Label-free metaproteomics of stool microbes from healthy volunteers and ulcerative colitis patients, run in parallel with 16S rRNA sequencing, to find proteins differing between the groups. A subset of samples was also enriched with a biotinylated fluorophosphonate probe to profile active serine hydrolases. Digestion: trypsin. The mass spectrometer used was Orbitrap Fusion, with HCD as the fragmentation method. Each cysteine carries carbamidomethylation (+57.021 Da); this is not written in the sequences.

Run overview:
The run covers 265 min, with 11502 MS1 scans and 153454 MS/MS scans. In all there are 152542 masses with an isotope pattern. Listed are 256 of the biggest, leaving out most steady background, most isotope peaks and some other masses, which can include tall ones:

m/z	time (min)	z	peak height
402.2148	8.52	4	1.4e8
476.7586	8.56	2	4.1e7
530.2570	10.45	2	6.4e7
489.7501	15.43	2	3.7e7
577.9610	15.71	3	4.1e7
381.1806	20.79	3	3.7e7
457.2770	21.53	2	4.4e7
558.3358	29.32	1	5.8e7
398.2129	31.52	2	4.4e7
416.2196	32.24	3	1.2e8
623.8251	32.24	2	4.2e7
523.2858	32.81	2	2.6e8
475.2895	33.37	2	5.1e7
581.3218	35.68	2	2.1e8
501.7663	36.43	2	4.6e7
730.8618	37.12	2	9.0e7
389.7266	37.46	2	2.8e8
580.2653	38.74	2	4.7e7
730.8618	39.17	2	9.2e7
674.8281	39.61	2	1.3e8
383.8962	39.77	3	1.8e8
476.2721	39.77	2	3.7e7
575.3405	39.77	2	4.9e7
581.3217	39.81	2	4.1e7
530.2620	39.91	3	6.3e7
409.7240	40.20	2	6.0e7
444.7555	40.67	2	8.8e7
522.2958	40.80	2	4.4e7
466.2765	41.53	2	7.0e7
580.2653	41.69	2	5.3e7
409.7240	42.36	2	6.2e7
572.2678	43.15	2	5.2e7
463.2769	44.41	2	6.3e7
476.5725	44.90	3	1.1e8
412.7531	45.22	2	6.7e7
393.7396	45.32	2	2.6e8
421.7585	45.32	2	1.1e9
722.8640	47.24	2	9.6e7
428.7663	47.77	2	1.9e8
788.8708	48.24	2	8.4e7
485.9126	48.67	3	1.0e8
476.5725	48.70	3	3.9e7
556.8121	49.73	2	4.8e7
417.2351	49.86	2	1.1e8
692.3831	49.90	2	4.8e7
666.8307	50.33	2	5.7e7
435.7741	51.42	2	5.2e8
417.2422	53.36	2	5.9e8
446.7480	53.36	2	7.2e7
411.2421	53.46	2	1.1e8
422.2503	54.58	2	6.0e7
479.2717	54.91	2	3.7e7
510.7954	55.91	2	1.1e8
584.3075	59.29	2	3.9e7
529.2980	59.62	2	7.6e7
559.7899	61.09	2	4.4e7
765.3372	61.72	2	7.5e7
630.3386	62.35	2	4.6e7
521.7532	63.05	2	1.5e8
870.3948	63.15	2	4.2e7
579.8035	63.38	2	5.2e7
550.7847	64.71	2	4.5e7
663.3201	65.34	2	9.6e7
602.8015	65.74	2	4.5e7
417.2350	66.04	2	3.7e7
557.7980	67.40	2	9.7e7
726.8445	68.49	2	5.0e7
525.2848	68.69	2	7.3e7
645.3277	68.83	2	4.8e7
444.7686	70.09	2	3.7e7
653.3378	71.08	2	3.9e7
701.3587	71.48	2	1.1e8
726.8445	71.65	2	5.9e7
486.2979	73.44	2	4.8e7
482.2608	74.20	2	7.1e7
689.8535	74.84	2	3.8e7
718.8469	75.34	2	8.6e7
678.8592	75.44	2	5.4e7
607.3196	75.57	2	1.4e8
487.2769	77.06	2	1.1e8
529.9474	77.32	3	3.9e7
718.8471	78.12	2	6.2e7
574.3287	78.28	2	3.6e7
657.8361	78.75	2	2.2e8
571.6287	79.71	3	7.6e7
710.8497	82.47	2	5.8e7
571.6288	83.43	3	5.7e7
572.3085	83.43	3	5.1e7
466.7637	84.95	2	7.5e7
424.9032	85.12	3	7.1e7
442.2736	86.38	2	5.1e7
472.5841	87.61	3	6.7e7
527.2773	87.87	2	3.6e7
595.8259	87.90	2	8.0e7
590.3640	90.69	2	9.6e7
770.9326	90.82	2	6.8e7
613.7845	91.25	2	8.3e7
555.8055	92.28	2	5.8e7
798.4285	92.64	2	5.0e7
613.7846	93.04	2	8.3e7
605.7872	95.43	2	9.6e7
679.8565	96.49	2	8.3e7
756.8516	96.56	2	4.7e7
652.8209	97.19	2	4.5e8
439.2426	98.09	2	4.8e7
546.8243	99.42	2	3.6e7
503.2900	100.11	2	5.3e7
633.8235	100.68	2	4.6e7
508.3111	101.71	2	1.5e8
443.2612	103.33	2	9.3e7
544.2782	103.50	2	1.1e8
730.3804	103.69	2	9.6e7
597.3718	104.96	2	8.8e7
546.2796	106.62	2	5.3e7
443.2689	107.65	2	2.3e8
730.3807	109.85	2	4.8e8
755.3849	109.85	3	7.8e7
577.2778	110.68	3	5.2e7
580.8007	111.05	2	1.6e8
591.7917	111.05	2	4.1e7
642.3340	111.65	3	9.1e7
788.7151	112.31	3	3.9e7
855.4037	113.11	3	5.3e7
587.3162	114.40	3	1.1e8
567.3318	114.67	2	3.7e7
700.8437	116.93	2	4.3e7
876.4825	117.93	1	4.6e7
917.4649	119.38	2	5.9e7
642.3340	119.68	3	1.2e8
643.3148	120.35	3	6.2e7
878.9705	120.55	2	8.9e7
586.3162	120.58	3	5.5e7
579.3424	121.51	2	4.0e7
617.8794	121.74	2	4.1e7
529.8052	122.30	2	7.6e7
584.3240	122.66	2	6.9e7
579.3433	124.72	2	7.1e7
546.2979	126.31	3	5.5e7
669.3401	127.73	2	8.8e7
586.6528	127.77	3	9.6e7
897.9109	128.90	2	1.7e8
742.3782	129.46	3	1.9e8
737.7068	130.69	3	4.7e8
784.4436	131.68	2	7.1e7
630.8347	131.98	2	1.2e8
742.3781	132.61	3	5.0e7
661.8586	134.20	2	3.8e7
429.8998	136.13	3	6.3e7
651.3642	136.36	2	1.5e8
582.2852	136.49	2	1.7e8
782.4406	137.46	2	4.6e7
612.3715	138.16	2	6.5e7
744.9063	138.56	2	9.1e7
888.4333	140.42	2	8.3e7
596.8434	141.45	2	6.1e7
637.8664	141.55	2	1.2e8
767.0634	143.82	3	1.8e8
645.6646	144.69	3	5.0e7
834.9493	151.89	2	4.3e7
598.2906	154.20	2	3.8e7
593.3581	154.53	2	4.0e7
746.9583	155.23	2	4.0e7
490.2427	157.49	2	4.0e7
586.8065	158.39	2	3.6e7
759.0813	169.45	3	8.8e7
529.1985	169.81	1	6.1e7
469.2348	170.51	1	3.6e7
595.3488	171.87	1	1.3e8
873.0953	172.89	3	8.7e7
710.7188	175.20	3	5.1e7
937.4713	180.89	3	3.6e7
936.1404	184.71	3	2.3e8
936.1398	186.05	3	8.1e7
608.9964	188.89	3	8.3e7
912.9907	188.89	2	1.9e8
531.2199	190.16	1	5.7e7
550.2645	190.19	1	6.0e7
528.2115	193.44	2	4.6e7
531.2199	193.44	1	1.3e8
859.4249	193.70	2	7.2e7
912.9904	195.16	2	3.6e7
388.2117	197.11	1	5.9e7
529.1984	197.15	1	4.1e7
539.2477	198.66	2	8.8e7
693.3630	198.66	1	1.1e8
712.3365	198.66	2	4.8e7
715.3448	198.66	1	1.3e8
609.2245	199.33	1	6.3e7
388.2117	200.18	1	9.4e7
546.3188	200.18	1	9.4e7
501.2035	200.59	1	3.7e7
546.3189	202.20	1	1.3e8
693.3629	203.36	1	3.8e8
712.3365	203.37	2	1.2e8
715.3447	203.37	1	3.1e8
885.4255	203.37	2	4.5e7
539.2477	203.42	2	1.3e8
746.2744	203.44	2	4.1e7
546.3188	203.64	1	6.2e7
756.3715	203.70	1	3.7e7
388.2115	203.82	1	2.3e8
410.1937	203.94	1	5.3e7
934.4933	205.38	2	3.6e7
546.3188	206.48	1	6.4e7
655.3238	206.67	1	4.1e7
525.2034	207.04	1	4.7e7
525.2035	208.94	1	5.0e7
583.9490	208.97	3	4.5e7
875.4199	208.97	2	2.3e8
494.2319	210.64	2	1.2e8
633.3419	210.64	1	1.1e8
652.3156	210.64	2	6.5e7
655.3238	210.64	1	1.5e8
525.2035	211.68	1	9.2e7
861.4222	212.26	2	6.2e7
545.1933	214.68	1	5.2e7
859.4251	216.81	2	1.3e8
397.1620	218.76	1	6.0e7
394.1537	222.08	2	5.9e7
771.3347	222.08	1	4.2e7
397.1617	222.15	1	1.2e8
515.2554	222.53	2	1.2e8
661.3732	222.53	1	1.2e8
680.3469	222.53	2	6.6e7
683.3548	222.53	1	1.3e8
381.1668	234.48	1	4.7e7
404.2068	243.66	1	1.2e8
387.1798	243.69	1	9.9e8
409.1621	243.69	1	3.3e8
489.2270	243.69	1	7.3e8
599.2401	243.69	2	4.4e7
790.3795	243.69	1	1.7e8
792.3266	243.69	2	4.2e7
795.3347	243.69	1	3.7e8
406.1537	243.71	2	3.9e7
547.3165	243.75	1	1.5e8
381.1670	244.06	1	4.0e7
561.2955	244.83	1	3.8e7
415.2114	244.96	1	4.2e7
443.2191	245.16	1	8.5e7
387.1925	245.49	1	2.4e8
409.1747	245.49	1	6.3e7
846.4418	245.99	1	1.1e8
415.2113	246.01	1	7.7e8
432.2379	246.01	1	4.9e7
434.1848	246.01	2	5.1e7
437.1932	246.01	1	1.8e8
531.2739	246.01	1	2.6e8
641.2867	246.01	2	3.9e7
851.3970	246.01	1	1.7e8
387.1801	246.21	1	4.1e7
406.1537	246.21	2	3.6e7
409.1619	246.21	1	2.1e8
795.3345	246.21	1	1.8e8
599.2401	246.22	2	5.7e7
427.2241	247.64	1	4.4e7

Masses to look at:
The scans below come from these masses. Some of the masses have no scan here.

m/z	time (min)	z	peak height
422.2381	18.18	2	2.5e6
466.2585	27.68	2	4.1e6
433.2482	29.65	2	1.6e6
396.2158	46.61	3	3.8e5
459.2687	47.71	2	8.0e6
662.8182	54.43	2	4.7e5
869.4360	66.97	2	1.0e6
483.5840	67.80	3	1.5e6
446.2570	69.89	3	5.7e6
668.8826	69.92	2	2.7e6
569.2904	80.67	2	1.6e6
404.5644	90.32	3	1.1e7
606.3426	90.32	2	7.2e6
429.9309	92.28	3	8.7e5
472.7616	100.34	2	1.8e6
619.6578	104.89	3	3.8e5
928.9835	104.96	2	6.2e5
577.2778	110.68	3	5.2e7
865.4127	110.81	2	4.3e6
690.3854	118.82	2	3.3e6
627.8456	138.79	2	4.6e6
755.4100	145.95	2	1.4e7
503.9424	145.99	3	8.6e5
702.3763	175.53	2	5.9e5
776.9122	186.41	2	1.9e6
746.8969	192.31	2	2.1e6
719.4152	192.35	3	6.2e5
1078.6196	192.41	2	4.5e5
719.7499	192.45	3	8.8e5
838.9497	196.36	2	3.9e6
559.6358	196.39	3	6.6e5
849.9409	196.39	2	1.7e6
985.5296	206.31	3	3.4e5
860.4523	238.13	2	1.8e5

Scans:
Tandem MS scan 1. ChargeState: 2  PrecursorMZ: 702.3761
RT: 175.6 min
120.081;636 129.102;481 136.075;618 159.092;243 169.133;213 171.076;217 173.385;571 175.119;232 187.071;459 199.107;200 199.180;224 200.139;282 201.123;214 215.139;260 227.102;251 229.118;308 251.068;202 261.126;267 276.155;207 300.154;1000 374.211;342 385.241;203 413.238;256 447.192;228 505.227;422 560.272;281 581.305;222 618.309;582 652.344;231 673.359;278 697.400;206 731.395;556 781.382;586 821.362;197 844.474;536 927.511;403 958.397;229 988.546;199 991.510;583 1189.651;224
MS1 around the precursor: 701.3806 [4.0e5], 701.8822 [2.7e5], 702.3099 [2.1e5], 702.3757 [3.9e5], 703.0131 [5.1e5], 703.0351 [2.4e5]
Best candidate: ADIIM(+15.99)ILINDEK (confidence 99%)
Fragment assignments:
y1-H2O+: 129.102
b2+: 187.071
y2+: 276.155
b3+: 300.154
internal-IIM(+15.99): 374.211
a4+: 385.241
b4+: 413.238
y4+: 505.227
b5+: 560.272
y5+: 618.309
b6+: 673.359
y6+: 731.395
y7+: 844.474
y8-CH4SO+: 927.511
y8+: 991.510

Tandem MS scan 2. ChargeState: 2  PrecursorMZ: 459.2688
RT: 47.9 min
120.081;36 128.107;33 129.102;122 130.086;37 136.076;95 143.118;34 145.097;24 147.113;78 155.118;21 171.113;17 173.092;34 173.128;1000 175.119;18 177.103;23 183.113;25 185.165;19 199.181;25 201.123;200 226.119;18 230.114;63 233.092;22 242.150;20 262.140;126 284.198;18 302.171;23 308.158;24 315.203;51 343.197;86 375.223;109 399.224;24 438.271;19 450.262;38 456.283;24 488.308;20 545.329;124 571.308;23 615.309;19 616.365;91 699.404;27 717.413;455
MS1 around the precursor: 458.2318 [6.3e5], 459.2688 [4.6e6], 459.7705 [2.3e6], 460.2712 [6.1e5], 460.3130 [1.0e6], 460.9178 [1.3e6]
Best candidate: TVTAGLLDK (confidence 99%)
Fragment assignments:
y1-H2O+: 129.102
y1-NH3+: 130.086
internal-GL-CO: 143.118
internal-TA-CO: 145.097
y1+: 147.113
internal-GL: 171.113
internal-TA: 173.092
a2+: 173.128
b2-H2O+: 183.113
b2+: 201.123
internal-TAG: 230.114
internal-AGL: 242.150
y2+: 262.140
internal-GLL: 284.198
b3+: 302.171
internal-TAGL: 343.197
y3+: 375.223
internal-GLLD: 399.224
prec-H2O++: 450.262
y4+: 488.308
y5+: 545.329
y6+: 616.365
y7-H2O+: 699.404
y7+: 717.413

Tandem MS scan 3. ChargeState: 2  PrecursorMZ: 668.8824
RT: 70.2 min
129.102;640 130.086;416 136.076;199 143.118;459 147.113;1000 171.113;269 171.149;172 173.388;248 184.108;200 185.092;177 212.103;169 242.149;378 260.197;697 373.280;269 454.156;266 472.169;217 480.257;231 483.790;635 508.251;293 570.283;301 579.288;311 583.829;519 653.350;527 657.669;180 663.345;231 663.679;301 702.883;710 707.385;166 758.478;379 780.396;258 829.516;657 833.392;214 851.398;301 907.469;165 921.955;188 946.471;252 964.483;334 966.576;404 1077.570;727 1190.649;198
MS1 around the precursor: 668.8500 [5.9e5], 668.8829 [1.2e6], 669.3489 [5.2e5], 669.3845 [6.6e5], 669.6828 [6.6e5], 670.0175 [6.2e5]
Best candidate: GIAEHAANSILIK (confidence 99%)
Fragment assignments:
y1-H2O+: 129.102
y1-NH3+: 130.086
a2+: 143.118
y1+: 147.113
b2+: 171.113
b3+: 242.149
y2+: 260.197
y3+: 373.280
a5+: 480.257
y9++: 483.790
b5+: 508.251
b6+: 579.288
y11++: 583.829
y7+: 758.478
y8+: 829.516
b9-H2O+: 833.392
b9+: 851.398
b10-H2O+: 946.471
b10+: 964.483
y9+: 966.576
b11+: 1077.570
b12+: 1190.649

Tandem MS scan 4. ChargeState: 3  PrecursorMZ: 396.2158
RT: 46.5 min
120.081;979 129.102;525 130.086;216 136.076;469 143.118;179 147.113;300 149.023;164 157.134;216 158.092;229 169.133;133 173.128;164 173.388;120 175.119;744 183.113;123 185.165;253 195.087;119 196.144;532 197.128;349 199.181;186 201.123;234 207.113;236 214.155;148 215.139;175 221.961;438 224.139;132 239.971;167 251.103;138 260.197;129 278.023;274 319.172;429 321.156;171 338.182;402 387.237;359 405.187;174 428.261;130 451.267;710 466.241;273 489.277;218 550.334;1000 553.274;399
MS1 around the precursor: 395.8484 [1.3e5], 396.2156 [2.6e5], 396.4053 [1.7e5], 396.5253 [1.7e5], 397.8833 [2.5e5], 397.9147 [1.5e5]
Best candidate: QVHGIVSFGSR (confidence 85%)
Fragment assignments:
immonium F: 120.081
y1-NH3+: 158.092
y1+: 175.119
y3+: 319.172
b4-NH3+: 405.187
y4+: 466.241
y5+: 553.274

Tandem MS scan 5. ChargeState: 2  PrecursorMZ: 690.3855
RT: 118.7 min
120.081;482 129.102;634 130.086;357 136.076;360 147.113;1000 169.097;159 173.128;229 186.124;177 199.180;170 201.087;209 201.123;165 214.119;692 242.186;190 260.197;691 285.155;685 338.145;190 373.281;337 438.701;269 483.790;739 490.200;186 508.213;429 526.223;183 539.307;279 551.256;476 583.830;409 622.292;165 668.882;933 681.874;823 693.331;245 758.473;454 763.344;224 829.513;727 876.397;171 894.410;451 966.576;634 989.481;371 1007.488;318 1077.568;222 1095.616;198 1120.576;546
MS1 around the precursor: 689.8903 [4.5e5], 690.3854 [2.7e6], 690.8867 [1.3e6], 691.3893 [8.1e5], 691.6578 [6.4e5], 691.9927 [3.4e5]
Against scan 3, the neutral mass is about 43.01 Da heavier. Recurring here: that scan's y1+, y2+, y3+, y7+, y8+, y9+, y9++ and y11++. Shifted by that mass: scan 3's b2+ to 214.119, b3+ to 285.155, b5+ to 551.256, b6+ to 622.292, b9+ to 894.410.
Best candidate: (+43.01)-GIAEHAANSILIK (confidence 85%)
Fragment assignments:
y1-H2O+: 129.102
y1-NH3+: 130.086
y1+: 147.113
internal-SI-CO: 173.128
a2+: 186.124
internal-AE: 201.087
internal-SI: 201.123
b2+: 214.119
y2-H2O+: 242.186
y2+: 260.197
b3+: 285.155
internal-AEH: 338.145
y3+: 373.281
b9-H2O++: 438.701
y9++: 483.790
y10-H2O++: 539.307
b5+: 551.256
y11++: 583.830
b6+: 622.292
prec-NH3++: 681.874
b7+: 693.331
y7+: 758.473
y8+: 829.513
b9-H2O+: 876.397
b9+: 894.410
y9+: 966.576
b10-H2O+: 989.481
b10+: 1007.488
y10+: 1095.616
b11+: 1120.576

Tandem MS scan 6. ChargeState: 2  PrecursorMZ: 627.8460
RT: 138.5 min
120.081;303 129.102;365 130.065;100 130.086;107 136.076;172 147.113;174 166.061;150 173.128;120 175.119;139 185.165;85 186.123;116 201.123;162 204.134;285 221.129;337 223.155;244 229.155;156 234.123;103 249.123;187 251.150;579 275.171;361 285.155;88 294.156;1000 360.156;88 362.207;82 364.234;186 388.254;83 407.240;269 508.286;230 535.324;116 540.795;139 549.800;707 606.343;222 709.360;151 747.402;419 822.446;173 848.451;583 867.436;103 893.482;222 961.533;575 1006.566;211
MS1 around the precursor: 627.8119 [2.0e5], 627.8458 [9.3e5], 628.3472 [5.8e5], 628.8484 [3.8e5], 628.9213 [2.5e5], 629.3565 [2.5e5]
Best candidate: (+43.01)-IHLTPDFIAGK (confidence 90%)
Fragment assignments:
immonium F: 120.081
a1+: 129.102
y1-NH3+: 130.086
y1+: 147.113
y2-H2O+: 186.123
y2+: 204.134
internal-HL-CO: 223.155
internal-HL: 251.150
y3+: 275.171
b2+: 294.156
internal-PDF: 360.156
y4+: 388.254
b3+: 407.240
b4+: 508.286
y5+: 535.324
y10-H2O++: 540.795
y10++: 549.800
y7+: 747.402
y8+: 848.451
b7+: 867.436
y9+: 961.533

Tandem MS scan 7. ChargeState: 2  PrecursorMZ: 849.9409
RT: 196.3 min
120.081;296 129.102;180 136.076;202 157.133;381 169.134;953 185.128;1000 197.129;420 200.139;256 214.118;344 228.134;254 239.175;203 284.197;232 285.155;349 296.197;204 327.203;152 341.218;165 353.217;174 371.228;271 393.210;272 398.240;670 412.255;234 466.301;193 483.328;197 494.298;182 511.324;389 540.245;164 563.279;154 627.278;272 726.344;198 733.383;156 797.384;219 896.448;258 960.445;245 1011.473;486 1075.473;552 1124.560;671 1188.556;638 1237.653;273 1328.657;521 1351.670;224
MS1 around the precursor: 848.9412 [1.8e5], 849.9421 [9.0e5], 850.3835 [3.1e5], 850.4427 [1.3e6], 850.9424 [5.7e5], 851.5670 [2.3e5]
Best candidate: unidentified

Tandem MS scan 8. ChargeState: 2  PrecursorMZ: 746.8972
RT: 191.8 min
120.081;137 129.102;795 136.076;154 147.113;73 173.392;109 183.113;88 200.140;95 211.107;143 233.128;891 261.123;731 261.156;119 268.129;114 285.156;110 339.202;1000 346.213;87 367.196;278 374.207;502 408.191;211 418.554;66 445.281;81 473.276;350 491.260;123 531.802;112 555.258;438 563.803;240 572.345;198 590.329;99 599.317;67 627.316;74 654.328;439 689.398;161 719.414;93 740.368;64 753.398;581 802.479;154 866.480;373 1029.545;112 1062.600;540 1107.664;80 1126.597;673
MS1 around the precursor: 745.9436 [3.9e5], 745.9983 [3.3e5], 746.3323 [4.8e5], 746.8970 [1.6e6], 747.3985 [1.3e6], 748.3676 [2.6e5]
Best candidate: (-17.03)-QVGVPYIVVFM(+15.99)NK (confidence 99%)
Fragment assignments:
immonium F: 120.081
y1-H2O+: 129.102
immonium Y: 136.076
y1+: 147.113
a2+: 183.113
b2+: 211.107
y2+: 261.156
b3+: 268.129
a4+: 339.202
internal-VVF: 346.213
b4+: 367.196
internal-PYI: 374.207
y3+: 408.191
internal-VPYI: 473.276
y4-CH4SO+: 491.260
y9-CH4SO++: 531.802
y4+: 555.258
y9++: 563.803
internal-PYIVV: 572.345
y5-CH4SO+: 590.329
a6+: 599.317
b6+: 627.316
y5+: 654.328
y6-CH4SO+: 689.398
internal-PYIVVF: 719.414
y6+: 753.398
y7-CH4SO+: 802.479
y7+: 866.480
y8+: 1029.545
y9-CH4SO+: 1062.600
y9+: 1126.597

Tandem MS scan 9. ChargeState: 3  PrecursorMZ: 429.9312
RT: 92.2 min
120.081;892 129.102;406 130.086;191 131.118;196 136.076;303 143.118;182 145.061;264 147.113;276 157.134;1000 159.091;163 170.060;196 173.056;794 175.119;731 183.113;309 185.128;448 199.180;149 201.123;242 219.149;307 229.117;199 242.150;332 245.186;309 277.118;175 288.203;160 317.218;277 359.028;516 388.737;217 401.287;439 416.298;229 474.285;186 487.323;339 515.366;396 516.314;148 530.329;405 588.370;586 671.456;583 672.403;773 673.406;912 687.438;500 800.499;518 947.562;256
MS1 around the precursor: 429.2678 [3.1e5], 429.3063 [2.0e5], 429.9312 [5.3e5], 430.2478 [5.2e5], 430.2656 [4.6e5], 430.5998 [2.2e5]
Best candidate: IQVFEGVVLKR (confidence 99%)
Fragment assignments:
immonium F: 120.081
y1+: 175.119
b2+: 242.150
y3+: 416.298
y8++: 474.285
y4+: 515.366
y6+: 671.456
y7+: 800.499
y8+: 947.562

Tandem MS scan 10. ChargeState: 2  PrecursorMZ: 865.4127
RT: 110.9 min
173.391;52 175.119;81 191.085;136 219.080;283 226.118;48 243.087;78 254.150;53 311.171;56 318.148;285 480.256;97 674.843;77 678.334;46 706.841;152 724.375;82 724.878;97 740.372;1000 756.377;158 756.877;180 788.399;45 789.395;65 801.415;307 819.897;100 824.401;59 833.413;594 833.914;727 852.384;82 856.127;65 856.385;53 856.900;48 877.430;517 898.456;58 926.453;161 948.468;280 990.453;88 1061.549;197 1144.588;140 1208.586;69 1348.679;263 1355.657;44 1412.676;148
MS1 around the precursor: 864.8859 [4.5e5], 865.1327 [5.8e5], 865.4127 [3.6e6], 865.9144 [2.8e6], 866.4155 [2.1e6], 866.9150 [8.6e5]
Best candidate: M(+15.99)AVGFM(+15.99)LAHPYGFTR (confidence 99%)
Fragment assignments:
y1+: 175.119
a2+: 191.085
b2+: 219.080
b3-CH4SO+: 254.150
b4-CH4SO+: 311.171
b3+: 318.148
y4+: 480.256
y12-CH4SO++: 674.843
y11++: 678.334
y12++: 706.841
y13-CH4SO++: 724.375
y13-CH4SO++ isotope: 724.878
y6+: 740.372
y13++: 756.377
y13++ isotope: 756.877
b8-CH4SO+: 789.395
prec-CH4SO++: 833.413
prec-CH4SO++ isotope: 833.914
prec-NH3++: 856.900
y7+: 877.430
b9-CH4SO+: 926.453
y8+: 948.468
b9+: 990.453
y9+: 1061.549
y10-CH4SO+: 1144.588
y10+: 1208.586
y12-CH4SO+: 1348.679
y11+: 1355.657
y12+: 1412.676

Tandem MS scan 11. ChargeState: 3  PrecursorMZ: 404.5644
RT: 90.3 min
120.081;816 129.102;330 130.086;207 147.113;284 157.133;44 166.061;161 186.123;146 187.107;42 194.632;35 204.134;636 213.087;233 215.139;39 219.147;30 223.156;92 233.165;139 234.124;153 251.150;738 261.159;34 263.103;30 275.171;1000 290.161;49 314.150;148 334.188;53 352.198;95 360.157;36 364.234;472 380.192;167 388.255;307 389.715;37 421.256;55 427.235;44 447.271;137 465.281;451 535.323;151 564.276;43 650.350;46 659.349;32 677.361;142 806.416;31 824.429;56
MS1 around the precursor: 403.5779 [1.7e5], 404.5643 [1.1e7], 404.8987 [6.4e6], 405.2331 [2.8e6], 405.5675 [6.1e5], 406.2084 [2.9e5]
Compared with scan 6, the neutral mass is about 43.01 Da lighter. Recurring here: that scan's y1+, y2+, y3+, y4+ and y5+. Shifted by that mass: that scan's b2+ to 251.150, b3+ to 364.234, b4+ to 465.281, b7+ to 824.429.
Best candidate: IHLTPDFIAGK (confidence 99%)
Fragment assignments:
immonium F: 120.081
y1-H2O+: 129.102
y1-NH3+: 130.086
y1+: 147.113
y2-H2O+: 186.123
y2-NH3+: 187.107
y4++: 194.632
y2+: 204.134
internal-PD: 213.087
internal-LT: 215.139
a2+: 223.156
internal-FI-CO: 233.165
b2+: 251.150
internal-FI: 261.159
internal-DF: 263.103
y3+: 275.171
internal-HLT-H2O: 334.188
internal-HLT: 352.198
internal-PDF: 360.157
b3+: 364.234
y4+: 388.255
b4-H2O+: 447.271
b4+: 465.281
y5+: 535.323
y6+: 650.350
b6-H2O+: 659.349
b6+: 677.361
b7-H2O+: 806.416
b7+: 824.429

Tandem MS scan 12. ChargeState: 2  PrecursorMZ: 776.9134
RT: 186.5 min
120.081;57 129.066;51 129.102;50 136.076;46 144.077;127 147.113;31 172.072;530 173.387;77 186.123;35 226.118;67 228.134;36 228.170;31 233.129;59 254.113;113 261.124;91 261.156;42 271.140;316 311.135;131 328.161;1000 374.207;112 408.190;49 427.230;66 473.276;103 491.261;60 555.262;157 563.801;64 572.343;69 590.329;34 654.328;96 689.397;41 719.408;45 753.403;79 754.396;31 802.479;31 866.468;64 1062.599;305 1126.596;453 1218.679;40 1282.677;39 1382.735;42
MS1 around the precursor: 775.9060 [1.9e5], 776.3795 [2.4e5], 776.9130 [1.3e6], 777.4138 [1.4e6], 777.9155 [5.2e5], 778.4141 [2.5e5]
Against scan 8, this peptide measures about 60.03 Da heavier. Shared peaks include that scan's y1+, y2+, y3+, y4+, y5+, y6+, y9+ and y9++. Moved by the same mass: scan 8's b2+ to 271.140, b3+ to 328.161, b4+ to 427.230.
Best candidate: (+43.01)-QVGVPYIVVFM(+15.99)NK (confidence 90%)
Fragment assignments:
immonium F: 120.081
y1-H2O+: 129.102
immonium Y: 136.076
a1+: 144.077
y1+: 147.113
b1+: 172.072
internal-PY-CO: 233.129
b2-NH3+: 254.113
internal-PY: 261.124
y2+: 261.156
b2+: 271.140
b3-NH3+: 311.135
b3+: 328.161
internal-PYI: 374.207
y3+: 408.190
b4+: 427.230
internal-VPYI: 473.276
y4-CH4SO+: 491.261
y4+: 555.262
y9++: 563.801
internal-PYIVV: 572.343
y5-CH4SO+: 590.329
y5+: 654.328
y6-CH4SO+: 689.397
internal-PYIVVF: 719.408
y6+: 753.403
y7-CH4SO+: 802.479
y9-CH4SO+: 1062.599
y9+: 1126.596
y11+: 1282.677

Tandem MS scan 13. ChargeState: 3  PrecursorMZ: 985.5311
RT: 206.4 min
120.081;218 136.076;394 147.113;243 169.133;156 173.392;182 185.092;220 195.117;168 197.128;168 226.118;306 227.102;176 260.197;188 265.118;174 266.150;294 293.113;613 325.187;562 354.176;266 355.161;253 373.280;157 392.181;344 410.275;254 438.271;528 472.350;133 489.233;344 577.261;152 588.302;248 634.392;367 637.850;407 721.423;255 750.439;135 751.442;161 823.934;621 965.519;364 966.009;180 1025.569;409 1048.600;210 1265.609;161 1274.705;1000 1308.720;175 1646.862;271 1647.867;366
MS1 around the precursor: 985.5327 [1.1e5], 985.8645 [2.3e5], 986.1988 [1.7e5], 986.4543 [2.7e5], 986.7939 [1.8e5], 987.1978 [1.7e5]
Best candidate: YEVPVPLNIPSVPSSTPEGQLYDVLIK (confidence 99%)
Fragment assignments:
immonium Y: 136.076
y1+: 147.113
internal-VP-CO: 169.133
internal-PS: 185.092
internal-VP: 197.128
internal-PE: 227.102
y2+: 260.197
a2+: 265.118
b2+: 293.113
internal-PLN: 325.187
y3+: 373.280
b3+: 392.181
internal-PLNI: 438.271
y4+: 472.350
b4+: 489.233
b5+: 588.302
internal-PVPLNI: 634.392
y11++: 637.850
y6+: 750.439
y15++: 823.934
y18++: 965.519
b9+: 1025.569
y9+: 1048.600
y11+: 1274.705
b12+: 1308.720
y15+: 1646.862
y15+ isotope: 1647.867

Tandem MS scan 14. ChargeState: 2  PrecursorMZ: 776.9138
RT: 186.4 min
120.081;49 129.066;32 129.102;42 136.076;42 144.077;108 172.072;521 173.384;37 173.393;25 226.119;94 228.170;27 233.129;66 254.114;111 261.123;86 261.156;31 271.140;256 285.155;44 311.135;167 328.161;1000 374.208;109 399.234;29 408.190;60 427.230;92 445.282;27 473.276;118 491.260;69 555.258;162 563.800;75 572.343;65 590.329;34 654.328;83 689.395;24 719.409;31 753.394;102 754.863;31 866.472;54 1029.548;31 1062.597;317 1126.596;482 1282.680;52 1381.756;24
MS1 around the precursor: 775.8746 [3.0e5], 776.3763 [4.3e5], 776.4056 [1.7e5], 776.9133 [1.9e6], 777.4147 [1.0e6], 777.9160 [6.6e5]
Same precursor as scan 12 and at about the same time. Recurring here: that scan's y2+, y3+, y4+, y5+, y6+, y9+, y9++ and y11+.
Best candidate: (+43.01)-QVGVPYIVVFM(+15.99)NK (confidence 90%)
Fragment assignments:
immonium F: 120.081
y1-H2O+: 129.102
immonium Y: 136.076
a1+: 144.077
b1+: 172.072
internal-PY-CO: 233.129
b2-NH3+: 254.114
internal-PY: 261.123
y2+: 261.156
b2+: 271.140
b3-NH3+: 311.135
b3+: 328.161
internal-PYI: 374.208
a4+: 399.234
y3+: 408.190
b4+: 427.230
internal-VPYI: 473.276
y4-CH4SO+: 491.260
y4+: 555.258
y9++: 563.800
internal-PYIVV: 572.343
y5-CH4SO+: 590.329
y5+: 654.328
y6-CH4SO+: 689.395
internal-PYIVVF: 719.409
y6+: 753.394
y8+: 1029.548
y9-CH4SO+: 1062.597
y9+: 1126.596
y11+: 1282.680
y12+: 1381.756

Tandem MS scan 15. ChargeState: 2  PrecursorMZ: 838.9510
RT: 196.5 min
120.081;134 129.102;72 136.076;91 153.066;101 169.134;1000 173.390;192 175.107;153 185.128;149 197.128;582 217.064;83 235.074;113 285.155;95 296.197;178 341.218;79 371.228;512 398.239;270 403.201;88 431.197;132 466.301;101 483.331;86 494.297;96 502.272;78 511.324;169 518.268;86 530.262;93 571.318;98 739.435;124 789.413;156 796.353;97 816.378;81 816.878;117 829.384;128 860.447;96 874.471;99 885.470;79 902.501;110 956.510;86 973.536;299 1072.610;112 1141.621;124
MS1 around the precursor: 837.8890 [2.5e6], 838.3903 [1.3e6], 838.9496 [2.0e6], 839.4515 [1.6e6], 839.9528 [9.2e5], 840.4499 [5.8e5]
Best candidate: IAVNILDYAVSM(+15.99)PVVG (confidence 99%)
Fragment assignments:
immonium Y: 136.076
y2+: 175.107
b2+: 185.128
internal-AVN: 285.155
internal-PVV: 296.197
internal-NIL: 341.218
y4+: 371.228
b4+: 398.239
internal-VSM(+15.99)P: 431.197
a5+: 483.331
b5-NH3+: 494.297
b5+: 511.324
y5+: 518.268
b7+: 739.435
y9-CH4SO+: 874.471
b8-NH3+: 885.470
b8+: 902.501
b9-NH3+: 956.510
b9+: 973.536
b10+: 1072.610
b11-H2O+: 1141.621

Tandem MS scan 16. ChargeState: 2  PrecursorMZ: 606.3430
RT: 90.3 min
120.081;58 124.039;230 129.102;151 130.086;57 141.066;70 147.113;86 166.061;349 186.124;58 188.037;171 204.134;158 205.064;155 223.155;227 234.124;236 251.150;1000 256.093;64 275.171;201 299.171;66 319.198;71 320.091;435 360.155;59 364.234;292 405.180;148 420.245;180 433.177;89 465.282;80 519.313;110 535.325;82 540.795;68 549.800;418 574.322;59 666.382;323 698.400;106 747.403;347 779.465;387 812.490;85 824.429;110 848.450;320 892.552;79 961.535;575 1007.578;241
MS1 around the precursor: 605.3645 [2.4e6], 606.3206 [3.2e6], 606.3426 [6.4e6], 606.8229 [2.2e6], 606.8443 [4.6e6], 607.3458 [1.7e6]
Same neutral mass as scan 11, in a different charge state and at about the same time. Shared peaks include scan 11's b2+, b3+, b4+, b7+, y1+, y2+, y3+ and y5+.
Best candidate: IHLTPDFIAGK (confidence 99%)
Fragment assignments:
immonium F: 120.081
y1-H2O+: 129.102
y1-NH3+: 130.086
y1+: 147.113
y2-H2O+: 186.124
y2+: 204.134
a2+: 223.155
b2+: 251.150
y3+: 275.171
internal-PDF: 360.155
b3+: 364.234
b4+: 465.282
y5+: 535.325
y10-H2O++: 540.795
y10++: 549.800
y7+: 747.403
b7+: 824.429
y8+: 848.450
y9+: 961.535
Another precursor seems to contribute: GM(+15.99)DIIFVTTAK/2 at m/z 606.32, with b2+ 205.064, y3+ 319.198, b3+ 320.091, y4+ 420.245, b4+ 433.177, y5+ 519.313, y6+ 666.382, y7+ 779.465, y8+ 892.552, y9+ 1007.578

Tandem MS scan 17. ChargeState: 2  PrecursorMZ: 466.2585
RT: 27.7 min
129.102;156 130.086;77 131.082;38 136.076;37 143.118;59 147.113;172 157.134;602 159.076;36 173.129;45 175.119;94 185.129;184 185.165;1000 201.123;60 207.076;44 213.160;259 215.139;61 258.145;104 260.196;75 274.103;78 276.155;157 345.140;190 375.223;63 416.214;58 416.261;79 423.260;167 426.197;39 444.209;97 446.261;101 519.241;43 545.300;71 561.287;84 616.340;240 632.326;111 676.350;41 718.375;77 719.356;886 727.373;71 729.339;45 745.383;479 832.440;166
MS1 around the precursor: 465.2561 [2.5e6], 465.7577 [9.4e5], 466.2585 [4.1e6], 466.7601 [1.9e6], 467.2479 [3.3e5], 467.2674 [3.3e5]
Best candidate: VLSADAVEK (confidence 99%)
Fragment assignments:
y1-H2O+: 129.102
y1-NH3+: 130.086
internal-SA-CO: 131.082
y1+: 147.113
internal-SA: 159.076
internal-LS-CO: 173.129
a2+: 185.165
internal-LS: 201.123
b2+: 213.160
y2-H2O+: 258.145
internal-SAD: 274.103
y2+: 276.155
internal-SADA: 345.140
y3+: 375.223
y4+: 446.261
y5+: 561.287
y6+: 632.326
y7+: 719.356
y8+: 832.440

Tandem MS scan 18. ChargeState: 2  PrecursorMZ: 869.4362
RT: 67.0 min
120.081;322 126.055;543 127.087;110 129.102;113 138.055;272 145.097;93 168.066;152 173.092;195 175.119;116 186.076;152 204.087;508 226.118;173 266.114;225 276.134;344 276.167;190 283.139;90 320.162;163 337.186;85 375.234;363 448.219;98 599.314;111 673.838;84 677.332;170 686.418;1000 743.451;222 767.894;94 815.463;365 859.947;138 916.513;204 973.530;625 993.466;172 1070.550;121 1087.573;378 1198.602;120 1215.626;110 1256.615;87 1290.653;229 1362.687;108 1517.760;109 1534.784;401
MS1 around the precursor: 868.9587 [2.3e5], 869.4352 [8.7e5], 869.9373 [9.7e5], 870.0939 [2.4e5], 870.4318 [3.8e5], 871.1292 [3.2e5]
Best candidate: TAFQN(+203.08)GTEPTIVTR (confidence 55%) / T(+203.08)AFQNGTEPTIVTR (confidence 10%)
Fragment assignments for the leading candidate:
immonium F: 120.081
a2+: 145.097
b2+: 173.092
y1+: 175.119
internal-FQ: 276.134
y2+: 276.167
b3+: 320.162
y3+: 375.234
b4+: 448.219
y6+: 686.418
y7+: 815.463
y8+: 916.513
y9+: 973.530
y10+: 1290.653

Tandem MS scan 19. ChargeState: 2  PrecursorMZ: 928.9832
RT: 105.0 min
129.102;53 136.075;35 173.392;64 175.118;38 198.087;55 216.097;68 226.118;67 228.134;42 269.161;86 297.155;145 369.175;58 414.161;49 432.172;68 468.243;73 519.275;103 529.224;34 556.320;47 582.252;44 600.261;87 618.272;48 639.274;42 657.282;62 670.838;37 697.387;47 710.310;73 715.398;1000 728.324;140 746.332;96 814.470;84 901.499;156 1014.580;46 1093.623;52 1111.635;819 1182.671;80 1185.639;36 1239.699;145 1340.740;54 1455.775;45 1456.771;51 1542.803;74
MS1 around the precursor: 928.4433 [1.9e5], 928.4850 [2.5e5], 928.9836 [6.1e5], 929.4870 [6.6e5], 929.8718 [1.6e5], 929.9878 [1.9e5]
Best candidate: GASVSDTGAPISVPVGDVTK (confidence 99%)
Fragment assignments:
y1-H2O+: 129.102
b3-H2O+: 198.087
b3+: 216.097
internal-GAP: 226.118
b4-H2O+: 297.155
internal-PVGD: 369.175
internal-PVGDV: 468.243
y5+: 519.275
y11++: 556.320
b7-H2O+: 600.261
b7+: 618.272
b8-H2O+: 657.282
y7-H2O+: 697.387
y7+: 715.398
b9-H2O+: 728.324
b9+: 746.332
y8+: 814.470
y9+: 901.499
y10+: 1014.580
y11-H2O+: 1093.623
y11+: 1111.635
y12+: 1182.671
y13+: 1239.699
y14+: 1340.740
y15+: 1455.775
y15+ isotope: 1456.771
y16+: 1542.803

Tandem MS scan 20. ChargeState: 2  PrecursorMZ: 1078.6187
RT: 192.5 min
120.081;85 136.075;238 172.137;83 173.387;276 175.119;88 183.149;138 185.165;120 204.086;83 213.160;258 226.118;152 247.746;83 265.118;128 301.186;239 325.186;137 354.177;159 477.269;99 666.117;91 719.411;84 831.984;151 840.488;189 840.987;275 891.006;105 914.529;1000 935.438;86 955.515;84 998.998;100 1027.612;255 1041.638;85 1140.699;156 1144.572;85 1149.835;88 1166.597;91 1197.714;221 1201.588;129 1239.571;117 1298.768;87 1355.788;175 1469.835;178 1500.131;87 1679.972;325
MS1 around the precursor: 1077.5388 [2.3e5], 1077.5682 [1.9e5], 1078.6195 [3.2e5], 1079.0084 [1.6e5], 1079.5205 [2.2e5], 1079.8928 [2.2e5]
Best candidate: LVYTPLNGTGLIPVTTVLER (confidence 99%)
Fragment assignments:
immonium Y: 136.075
y1+: 175.119
a2+: 185.165
b2+: 213.160
internal-YT: 265.118
internal-PLN: 325.186
b4+: 477.269
y16++: 840.488
y16++ isotope: 840.987
y17++: 891.006
y8+: 914.529
y9+: 1027.612
y10+: 1140.699
y11+: 1197.714
y12+: 1298.768
y13+: 1355.788
y14+: 1469.835
y16+: 1679.972

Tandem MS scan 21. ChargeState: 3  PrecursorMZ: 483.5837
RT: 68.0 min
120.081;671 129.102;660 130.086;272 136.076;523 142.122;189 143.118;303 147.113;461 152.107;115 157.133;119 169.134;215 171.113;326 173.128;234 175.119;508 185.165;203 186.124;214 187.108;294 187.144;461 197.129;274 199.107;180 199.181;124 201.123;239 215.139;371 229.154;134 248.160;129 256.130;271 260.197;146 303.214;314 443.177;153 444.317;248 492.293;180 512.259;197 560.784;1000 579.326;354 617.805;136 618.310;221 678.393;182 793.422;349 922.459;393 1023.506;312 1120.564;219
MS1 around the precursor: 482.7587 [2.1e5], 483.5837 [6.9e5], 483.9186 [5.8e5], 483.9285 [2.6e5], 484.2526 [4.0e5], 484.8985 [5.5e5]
Best candidate: LTNPTQ(+0.98)DVFEKR (confidence 99%)
Fragment assignments:
immonium F: 120.081
internal-PT-CO: 171.113
y1+: 175.119
a2+: 187.144
b2-H2O+: 197.129
internal-PT: 199.107
b2+: 215.139
y2+: 303.214
internal-PTQ(+0.98)D: 443.177
y8++: 512.259
y9++: 560.784
y4+: 579.326
y10++: 617.805
y5+: 678.393
y6+: 793.422
y7+: 922.459
y8+: 1023.506
y9+: 1120.564

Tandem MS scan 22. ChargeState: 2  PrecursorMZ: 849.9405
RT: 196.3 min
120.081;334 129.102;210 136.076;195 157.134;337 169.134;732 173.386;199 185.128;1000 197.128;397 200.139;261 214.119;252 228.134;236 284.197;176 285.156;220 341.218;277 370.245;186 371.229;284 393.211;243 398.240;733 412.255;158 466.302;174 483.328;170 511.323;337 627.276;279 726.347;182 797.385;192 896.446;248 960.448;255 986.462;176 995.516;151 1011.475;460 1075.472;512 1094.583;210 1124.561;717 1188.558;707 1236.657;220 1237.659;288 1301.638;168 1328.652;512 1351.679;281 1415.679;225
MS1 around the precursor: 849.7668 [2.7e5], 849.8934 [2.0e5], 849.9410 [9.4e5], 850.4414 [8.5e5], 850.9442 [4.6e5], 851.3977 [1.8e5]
Best candidate: none found

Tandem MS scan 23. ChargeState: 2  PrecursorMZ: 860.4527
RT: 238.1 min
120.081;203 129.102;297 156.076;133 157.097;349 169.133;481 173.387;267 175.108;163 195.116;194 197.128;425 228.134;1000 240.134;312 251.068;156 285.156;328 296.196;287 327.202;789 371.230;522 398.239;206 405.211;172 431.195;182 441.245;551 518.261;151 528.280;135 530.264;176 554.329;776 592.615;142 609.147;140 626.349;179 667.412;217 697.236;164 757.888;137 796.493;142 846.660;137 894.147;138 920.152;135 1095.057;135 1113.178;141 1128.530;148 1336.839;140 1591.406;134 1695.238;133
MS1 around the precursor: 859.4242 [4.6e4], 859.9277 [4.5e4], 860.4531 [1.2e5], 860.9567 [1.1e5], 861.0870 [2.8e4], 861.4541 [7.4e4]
Against scan 15, the neutral mass is about 43.00 Da heavier. The peaks in common include that scan's y2+, y4+ and y5+. Shifted by that mass: scan 15's b2+ to 228.134, b4+ to 441.245, b5+ to 554.329.
Best candidate: (+43.01)-IAVNILDYAVSM(+15.99)PVVG (confidence 90%)
Fragment assignments:
a1+: 129.102
b1+: 157.097
internal-PV-CO: 169.133
y2+: 175.108
internal-PV: 197.128
b2+: 228.134
internal-AVN: 285.156
internal-PVV: 296.196
b3+: 327.202
y4+: 371.230
internal-AVNI: 398.239
internal-VSM(+15.99)P: 431.195
b4+: 441.245
y5+: 518.261
b5+: 554.329
b6+: 667.412

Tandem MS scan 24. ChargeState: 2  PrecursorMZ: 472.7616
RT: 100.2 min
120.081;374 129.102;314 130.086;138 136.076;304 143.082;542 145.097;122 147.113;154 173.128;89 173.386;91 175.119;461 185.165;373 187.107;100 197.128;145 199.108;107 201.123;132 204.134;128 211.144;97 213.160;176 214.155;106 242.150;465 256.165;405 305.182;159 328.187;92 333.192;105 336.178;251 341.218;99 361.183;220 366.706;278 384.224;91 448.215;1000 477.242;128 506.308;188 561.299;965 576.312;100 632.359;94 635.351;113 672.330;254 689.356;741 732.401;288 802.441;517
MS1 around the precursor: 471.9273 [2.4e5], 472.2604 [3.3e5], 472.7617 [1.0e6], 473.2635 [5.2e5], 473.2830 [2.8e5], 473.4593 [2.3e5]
Best candidate: (+43.01)-VLQISGER (confidence 85%)
Fragment assignments:
b1+: 143.082
internal-IS-CO: 173.128
y1+: 175.119
internal-IS: 201.123
internal-LQ-CO: 214.155
internal-LQ: 242.150
b2+: 256.165
y6-H2O++: 336.178
y3+: 361.183
b3+: 384.224
y4+: 448.215
y5+: 561.299
y6-NH3+: 672.330
y6+: 689.356
y7+: 802.441

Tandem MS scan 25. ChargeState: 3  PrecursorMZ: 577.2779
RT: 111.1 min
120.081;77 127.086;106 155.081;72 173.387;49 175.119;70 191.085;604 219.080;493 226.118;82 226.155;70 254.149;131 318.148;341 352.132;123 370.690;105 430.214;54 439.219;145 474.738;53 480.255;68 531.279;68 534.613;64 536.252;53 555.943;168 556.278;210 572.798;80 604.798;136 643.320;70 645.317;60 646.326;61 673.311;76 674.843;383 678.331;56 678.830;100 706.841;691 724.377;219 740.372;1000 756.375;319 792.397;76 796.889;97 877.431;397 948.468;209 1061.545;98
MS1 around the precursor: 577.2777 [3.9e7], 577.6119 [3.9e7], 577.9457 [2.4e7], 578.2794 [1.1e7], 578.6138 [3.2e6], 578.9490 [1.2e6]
Same neutral mass as scan 10, in a different charge state and at about the same time. Shared peaks include that scan's y4+, y6+, y7+, y8+, y9+, y11++, y12++ and y13++.
Best candidate: M(+15.99)AVGFM(+15.99)LAHPYGFTR (confidence 99%)
Fragment assignments:
immonium F: 120.081
b2-CH4SO+: 155.081
y1+: 175.119
a2+: 191.085
b2+: 219.080
b3-CH4SO+: 254.149
b3+: 318.148
internal-GFM(+15.99): 352.132
y6++: 370.690
y7-H2O++: 430.214
y7++: 439.219
y8++: 474.738
y4+: 480.255
y9++: 531.279
prec-CH4SO+++: 555.943
prec-CH4SO+++ isotope: 556.278
y10-CH4SO++: 572.798
y10++: 604.798
y5+: 643.320
y12-CH4SO++: 674.843
y11++: 678.331
y12++: 706.841
y13-CH4SO++: 724.377
y6+: 740.372
y13++: 756.375
y7+: 877.431
y8+: 948.468
y9+: 1061.545

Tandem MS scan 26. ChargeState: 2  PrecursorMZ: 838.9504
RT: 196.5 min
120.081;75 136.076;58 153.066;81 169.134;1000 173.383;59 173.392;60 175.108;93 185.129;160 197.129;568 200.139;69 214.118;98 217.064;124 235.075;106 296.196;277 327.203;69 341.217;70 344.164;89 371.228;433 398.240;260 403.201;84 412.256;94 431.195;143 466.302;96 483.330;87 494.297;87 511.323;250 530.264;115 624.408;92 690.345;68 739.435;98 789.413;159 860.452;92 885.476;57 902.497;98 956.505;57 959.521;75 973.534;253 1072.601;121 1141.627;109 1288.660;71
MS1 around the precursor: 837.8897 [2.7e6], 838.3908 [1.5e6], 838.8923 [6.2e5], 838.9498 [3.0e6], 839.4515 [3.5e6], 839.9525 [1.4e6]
The same precursor as scan 15 and at about the same time. Recurring here: scan 15's b4+, b5+, b7+, b8+, b9+, b10+, y2+ and y4+.
Best candidate: IAVNILDYAVSM(+15.99)PVVG (confidence 99%)
Fragment assignments:
immonium Y: 136.076
y2+: 175.108
b2+: 185.129
internal-PVV: 296.196
internal-VNI: 327.203
internal-NIL: 341.217
internal-M(+15.99)PV: 344.164
y4+: 371.228
b4+: 398.240
internal-VSM(+15.99)P: 431.195
a5+: 483.330
b5-NH3+: 494.297
b5+: 511.323
b6+: 624.408
b7+: 739.435
b8-NH3+: 885.476
b8+: 902.497
b9-NH3+: 956.505
b9+: 973.534
b10+: 1072.601
b11-H2O+: 1141.627
b12-H2O+: 1288.660

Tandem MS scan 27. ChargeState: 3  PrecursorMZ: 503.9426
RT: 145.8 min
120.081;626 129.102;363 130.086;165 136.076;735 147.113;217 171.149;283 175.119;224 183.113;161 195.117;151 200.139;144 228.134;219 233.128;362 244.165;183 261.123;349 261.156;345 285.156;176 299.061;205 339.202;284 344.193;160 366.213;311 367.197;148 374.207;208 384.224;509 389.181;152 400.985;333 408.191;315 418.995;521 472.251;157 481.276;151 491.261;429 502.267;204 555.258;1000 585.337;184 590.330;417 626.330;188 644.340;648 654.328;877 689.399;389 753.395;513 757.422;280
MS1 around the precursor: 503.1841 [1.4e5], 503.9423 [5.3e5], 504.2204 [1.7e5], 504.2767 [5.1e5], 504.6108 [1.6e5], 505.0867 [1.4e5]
Against scan 8, this peptide measures about 17.03 Da heavier. Recurring here: that scan's y1+, y2+, y3+, y4+, y5+ and y6+. Shifted by that mass: scan 8's b2+ to 228.134, b3+ to 285.156, b4+ to 384.224, b6+ to 644.340.
Best candidate: QVGVPYIVVFM(+15.99)NK (confidence 99%)
Fragment assignments:
immonium F: 120.081
y1-H2O+: 129.102
y1-NH3+: 130.086
immonium Y: 136.076
y1+: 147.113
a2+: 200.139
b2+: 228.134
internal-PY-CO: 233.128
internal-PY: 261.123
y2+: 261.156
b3+: 285.156
y3-CH4SO+: 344.193
b4-H2O+: 366.213
b4-NH3+: 367.197
internal-PYI: 374.207
b4+: 384.224
y3+: 408.191
b5+: 481.276
y4-CH4SO+: 491.261
y4+: 555.258
y5-CH4SO+: 590.330
b6-H2O+: 626.330
b6+: 644.340
y5+: 654.328
y6-CH4SO+: 689.399
y6+: 753.395
b7+: 757.422

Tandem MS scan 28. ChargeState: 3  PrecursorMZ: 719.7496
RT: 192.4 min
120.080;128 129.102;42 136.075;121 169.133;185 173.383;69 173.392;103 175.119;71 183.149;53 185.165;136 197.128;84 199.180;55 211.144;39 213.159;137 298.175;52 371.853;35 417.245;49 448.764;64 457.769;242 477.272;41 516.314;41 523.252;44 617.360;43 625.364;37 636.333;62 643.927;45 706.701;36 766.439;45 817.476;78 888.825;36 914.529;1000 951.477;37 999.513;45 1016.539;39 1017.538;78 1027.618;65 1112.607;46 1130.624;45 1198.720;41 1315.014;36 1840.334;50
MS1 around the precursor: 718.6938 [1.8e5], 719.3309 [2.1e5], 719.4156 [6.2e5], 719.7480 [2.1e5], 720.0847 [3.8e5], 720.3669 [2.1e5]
Best candidate: LVYTPLNGTGLIPVTTVLER with an M+1 precursor (confidence 95%)
Fragment assignments:
immonium Y: 136.075
internal-PV-CO: 169.133
y1+: 175.119
internal-PL-CO: 183.149
a2+: 185.165
internal-PV: 197.128
internal-PL: 211.144
b2+: 213.159
internal-PVT: 298.175
y3+: 417.245
y8-H2O++: 448.764
y8++: 457.769
b4+: 477.272
y4+: 516.314
y5+: 617.360
y7+: 817.476
y8+: 914.529
b10-NH3+: 999.513
b10+: 1016.539
b10+ isotope: 1017.538
y9+: 1027.618
b11-NH3+: 1112.607

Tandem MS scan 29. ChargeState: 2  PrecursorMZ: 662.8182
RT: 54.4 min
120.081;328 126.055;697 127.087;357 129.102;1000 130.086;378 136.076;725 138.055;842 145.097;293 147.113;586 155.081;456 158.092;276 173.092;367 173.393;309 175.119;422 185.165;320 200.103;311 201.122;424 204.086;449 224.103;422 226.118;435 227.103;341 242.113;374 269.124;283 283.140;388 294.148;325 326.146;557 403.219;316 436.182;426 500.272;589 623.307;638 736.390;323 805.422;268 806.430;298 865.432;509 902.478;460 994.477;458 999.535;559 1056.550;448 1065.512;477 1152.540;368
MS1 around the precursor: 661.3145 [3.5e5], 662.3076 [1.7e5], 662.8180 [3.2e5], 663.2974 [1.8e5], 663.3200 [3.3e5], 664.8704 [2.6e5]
Best candidate: ATSAEEISEIM(+15.99)K (confidence 99%)
Fragment assignments:
y1-H2O+: 129.102
y1-NH3+: 130.086
a2+: 145.097
y1+: 147.113
b2-H2O+: 155.081
b2+: 173.092
b3-H2O+: 242.113
y2+: 294.148
y5+: 623.307
y6+: 736.390
y7+: 865.432
y8+: 994.477
y9+: 1065.512
y10+: 1152.540

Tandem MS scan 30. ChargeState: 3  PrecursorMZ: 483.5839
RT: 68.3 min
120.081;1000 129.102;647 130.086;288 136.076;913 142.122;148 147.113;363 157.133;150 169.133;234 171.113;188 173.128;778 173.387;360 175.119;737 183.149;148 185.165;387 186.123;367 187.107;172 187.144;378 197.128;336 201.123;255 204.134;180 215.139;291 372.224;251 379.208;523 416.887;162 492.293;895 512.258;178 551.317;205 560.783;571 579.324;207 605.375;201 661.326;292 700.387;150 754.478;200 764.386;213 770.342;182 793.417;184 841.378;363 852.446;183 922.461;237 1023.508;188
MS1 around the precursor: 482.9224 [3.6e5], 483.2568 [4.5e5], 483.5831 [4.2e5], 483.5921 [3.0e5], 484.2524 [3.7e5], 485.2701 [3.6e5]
Same precursor as scan 21 and at about the same time. Shared peaks include that scan's b2+, y1+, y4+, y6+, y7+, y8+, y8++ and y9++.
Best candidate: LTNPTQ(+0.98)DVFEKR (confidence 99%)
Fragment assignments:
immonium F: 120.081
y1+: 175.119
a2+: 187.144
b2-H2O+: 197.128
b2+: 215.139
y8++: 512.258
y9++: 560.783
y4+: 579.324
y6+: 793.417
y7+: 922.461
y8+: 1023.508

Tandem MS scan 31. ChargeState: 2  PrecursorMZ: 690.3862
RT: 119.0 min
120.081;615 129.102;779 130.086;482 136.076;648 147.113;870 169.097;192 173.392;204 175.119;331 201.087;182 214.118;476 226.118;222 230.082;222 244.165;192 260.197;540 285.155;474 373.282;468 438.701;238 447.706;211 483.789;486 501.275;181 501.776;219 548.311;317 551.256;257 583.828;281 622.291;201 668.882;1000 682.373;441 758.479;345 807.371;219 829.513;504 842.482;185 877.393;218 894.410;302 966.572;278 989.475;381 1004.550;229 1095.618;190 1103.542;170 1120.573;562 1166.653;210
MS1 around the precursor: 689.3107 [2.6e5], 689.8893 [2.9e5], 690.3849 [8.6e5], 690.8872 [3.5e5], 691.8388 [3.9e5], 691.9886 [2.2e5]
Same precursor as scan 5 and at about the same time. Recurring here: that scan's y2+, y3+, y7+, y8+, y9+, y9++, y10+ and y11++.
Best candidate: (+43.01)-GIAEHAANSILIK (confidence 85%)
Fragment assignments:
y1-H2O+: 129.102
y1-NH3+: 130.086
y1+: 147.113
internal-AE: 201.087
b2+: 214.118
y2+: 260.197
b3+: 285.155
y3+: 373.282
b9-H2O++: 438.701
b9++: 447.706
y9++: 483.789
y10++: 548.311
b5+: 551.256
y11++: 583.828
b6+: 622.291
y7+: 758.479
b8+: 807.371
y8+: 829.513
b9+: 894.410
y9+: 966.572
b10-H2O+: 989.475
y10+: 1095.618
b11-NH3+: 1103.542
b11+: 1120.573
y11+: 1166.653

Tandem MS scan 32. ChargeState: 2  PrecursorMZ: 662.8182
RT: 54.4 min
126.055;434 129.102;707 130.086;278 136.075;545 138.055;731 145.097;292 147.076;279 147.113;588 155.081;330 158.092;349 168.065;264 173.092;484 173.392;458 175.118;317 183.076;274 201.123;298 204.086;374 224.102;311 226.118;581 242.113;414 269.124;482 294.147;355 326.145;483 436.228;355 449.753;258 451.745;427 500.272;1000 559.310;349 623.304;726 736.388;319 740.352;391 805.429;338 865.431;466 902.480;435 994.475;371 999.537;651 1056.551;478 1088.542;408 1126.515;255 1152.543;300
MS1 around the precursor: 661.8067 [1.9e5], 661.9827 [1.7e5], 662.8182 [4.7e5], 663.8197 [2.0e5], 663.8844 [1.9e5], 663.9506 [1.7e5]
Same precursor as scan 29 and at about the same time. The peaks in common include that scan's b2+, y1+, y2+, y5+, y6+, y7+, y8+ and y10+.
Best candidate: ATSAEEISEIM(+15.99)K (confidence 99%)
Fragment assignments:
y1-H2O+: 129.102
y1-NH3+: 130.086
a2+: 145.097
y1+: 147.113
b2-H2O+: 155.081
b2+: 173.092
b3-H2O+: 242.113
y2+: 294.147
y5-CH4SO+: 559.310
y5+: 623.304
y6+: 736.388
y7+: 865.431
y8+: 994.475
y10-CH4SO+: 1088.542
y10+: 1152.543

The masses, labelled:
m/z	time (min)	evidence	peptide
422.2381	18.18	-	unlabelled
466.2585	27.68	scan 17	VLSADAVEK
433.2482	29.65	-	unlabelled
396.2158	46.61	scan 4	QVHGIVSFGSR
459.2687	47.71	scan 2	TVTAGLLDK
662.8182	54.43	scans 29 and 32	ATSAEEISEIM(+15.99)K
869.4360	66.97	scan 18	TAFQN(+203.08)GTEPTIVTR (uncertain)
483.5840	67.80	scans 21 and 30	LTNPTQ(+0.98)DVFEKR
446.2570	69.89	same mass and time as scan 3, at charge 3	GIAEHAANSILIK
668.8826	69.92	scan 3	GIAEHAANSILIK
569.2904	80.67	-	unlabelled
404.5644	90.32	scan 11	IHLTPDFIAGK
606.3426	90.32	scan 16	IHLTPDFIAGK
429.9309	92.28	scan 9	IQVFEGVVLKR
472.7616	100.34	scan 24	(+43.01)-VLQISGER
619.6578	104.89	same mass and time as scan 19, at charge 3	GASVSDTGAPISVPVGDVTK
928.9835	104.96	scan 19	GASVSDTGAPISVPVGDVTK
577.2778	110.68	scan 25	M(+15.99)AVGFM(+15.99)LAHPYGFTR
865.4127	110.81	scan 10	M(+15.99)AVGFM(+15.99)LAHPYGFTR
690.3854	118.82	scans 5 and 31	(+43.01)-GIAEHAANSILIK
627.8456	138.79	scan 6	(+43.01)-IHLTPDFIAGK
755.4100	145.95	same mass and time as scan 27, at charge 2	QVGVPYIVVFM(+15.99)NK
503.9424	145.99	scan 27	QVGVPYIVVFM(+15.99)NK
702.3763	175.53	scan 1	ADIIM(+15.99)ILINDEK
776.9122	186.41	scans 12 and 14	(+43.01)-QVGVPYIVVFM(+15.99)NK
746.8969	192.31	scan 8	(-17.03)-QVGVPYIVVFM(+15.99)NK
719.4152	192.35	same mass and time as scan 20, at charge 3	LVYTPLNGTGLIPVTTVLER
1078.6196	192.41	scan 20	LVYTPLNGTGLIPVTTVLER
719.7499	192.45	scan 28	LVYTPLNGTGLIPVTTVLER with an M+1 precursor
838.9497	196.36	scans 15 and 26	IAVNILDYAVSM(+15.99)PVVG
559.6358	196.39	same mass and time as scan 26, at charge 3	IAVNILDYAVSM(+15.99)PVVG
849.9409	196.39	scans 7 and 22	unlabelled
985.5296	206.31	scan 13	YEVPVPLNIPSVPSSTPEGQLYDVLIK
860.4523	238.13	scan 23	(+43.01)-IAVNILDYAVSM(+15.99)PVVG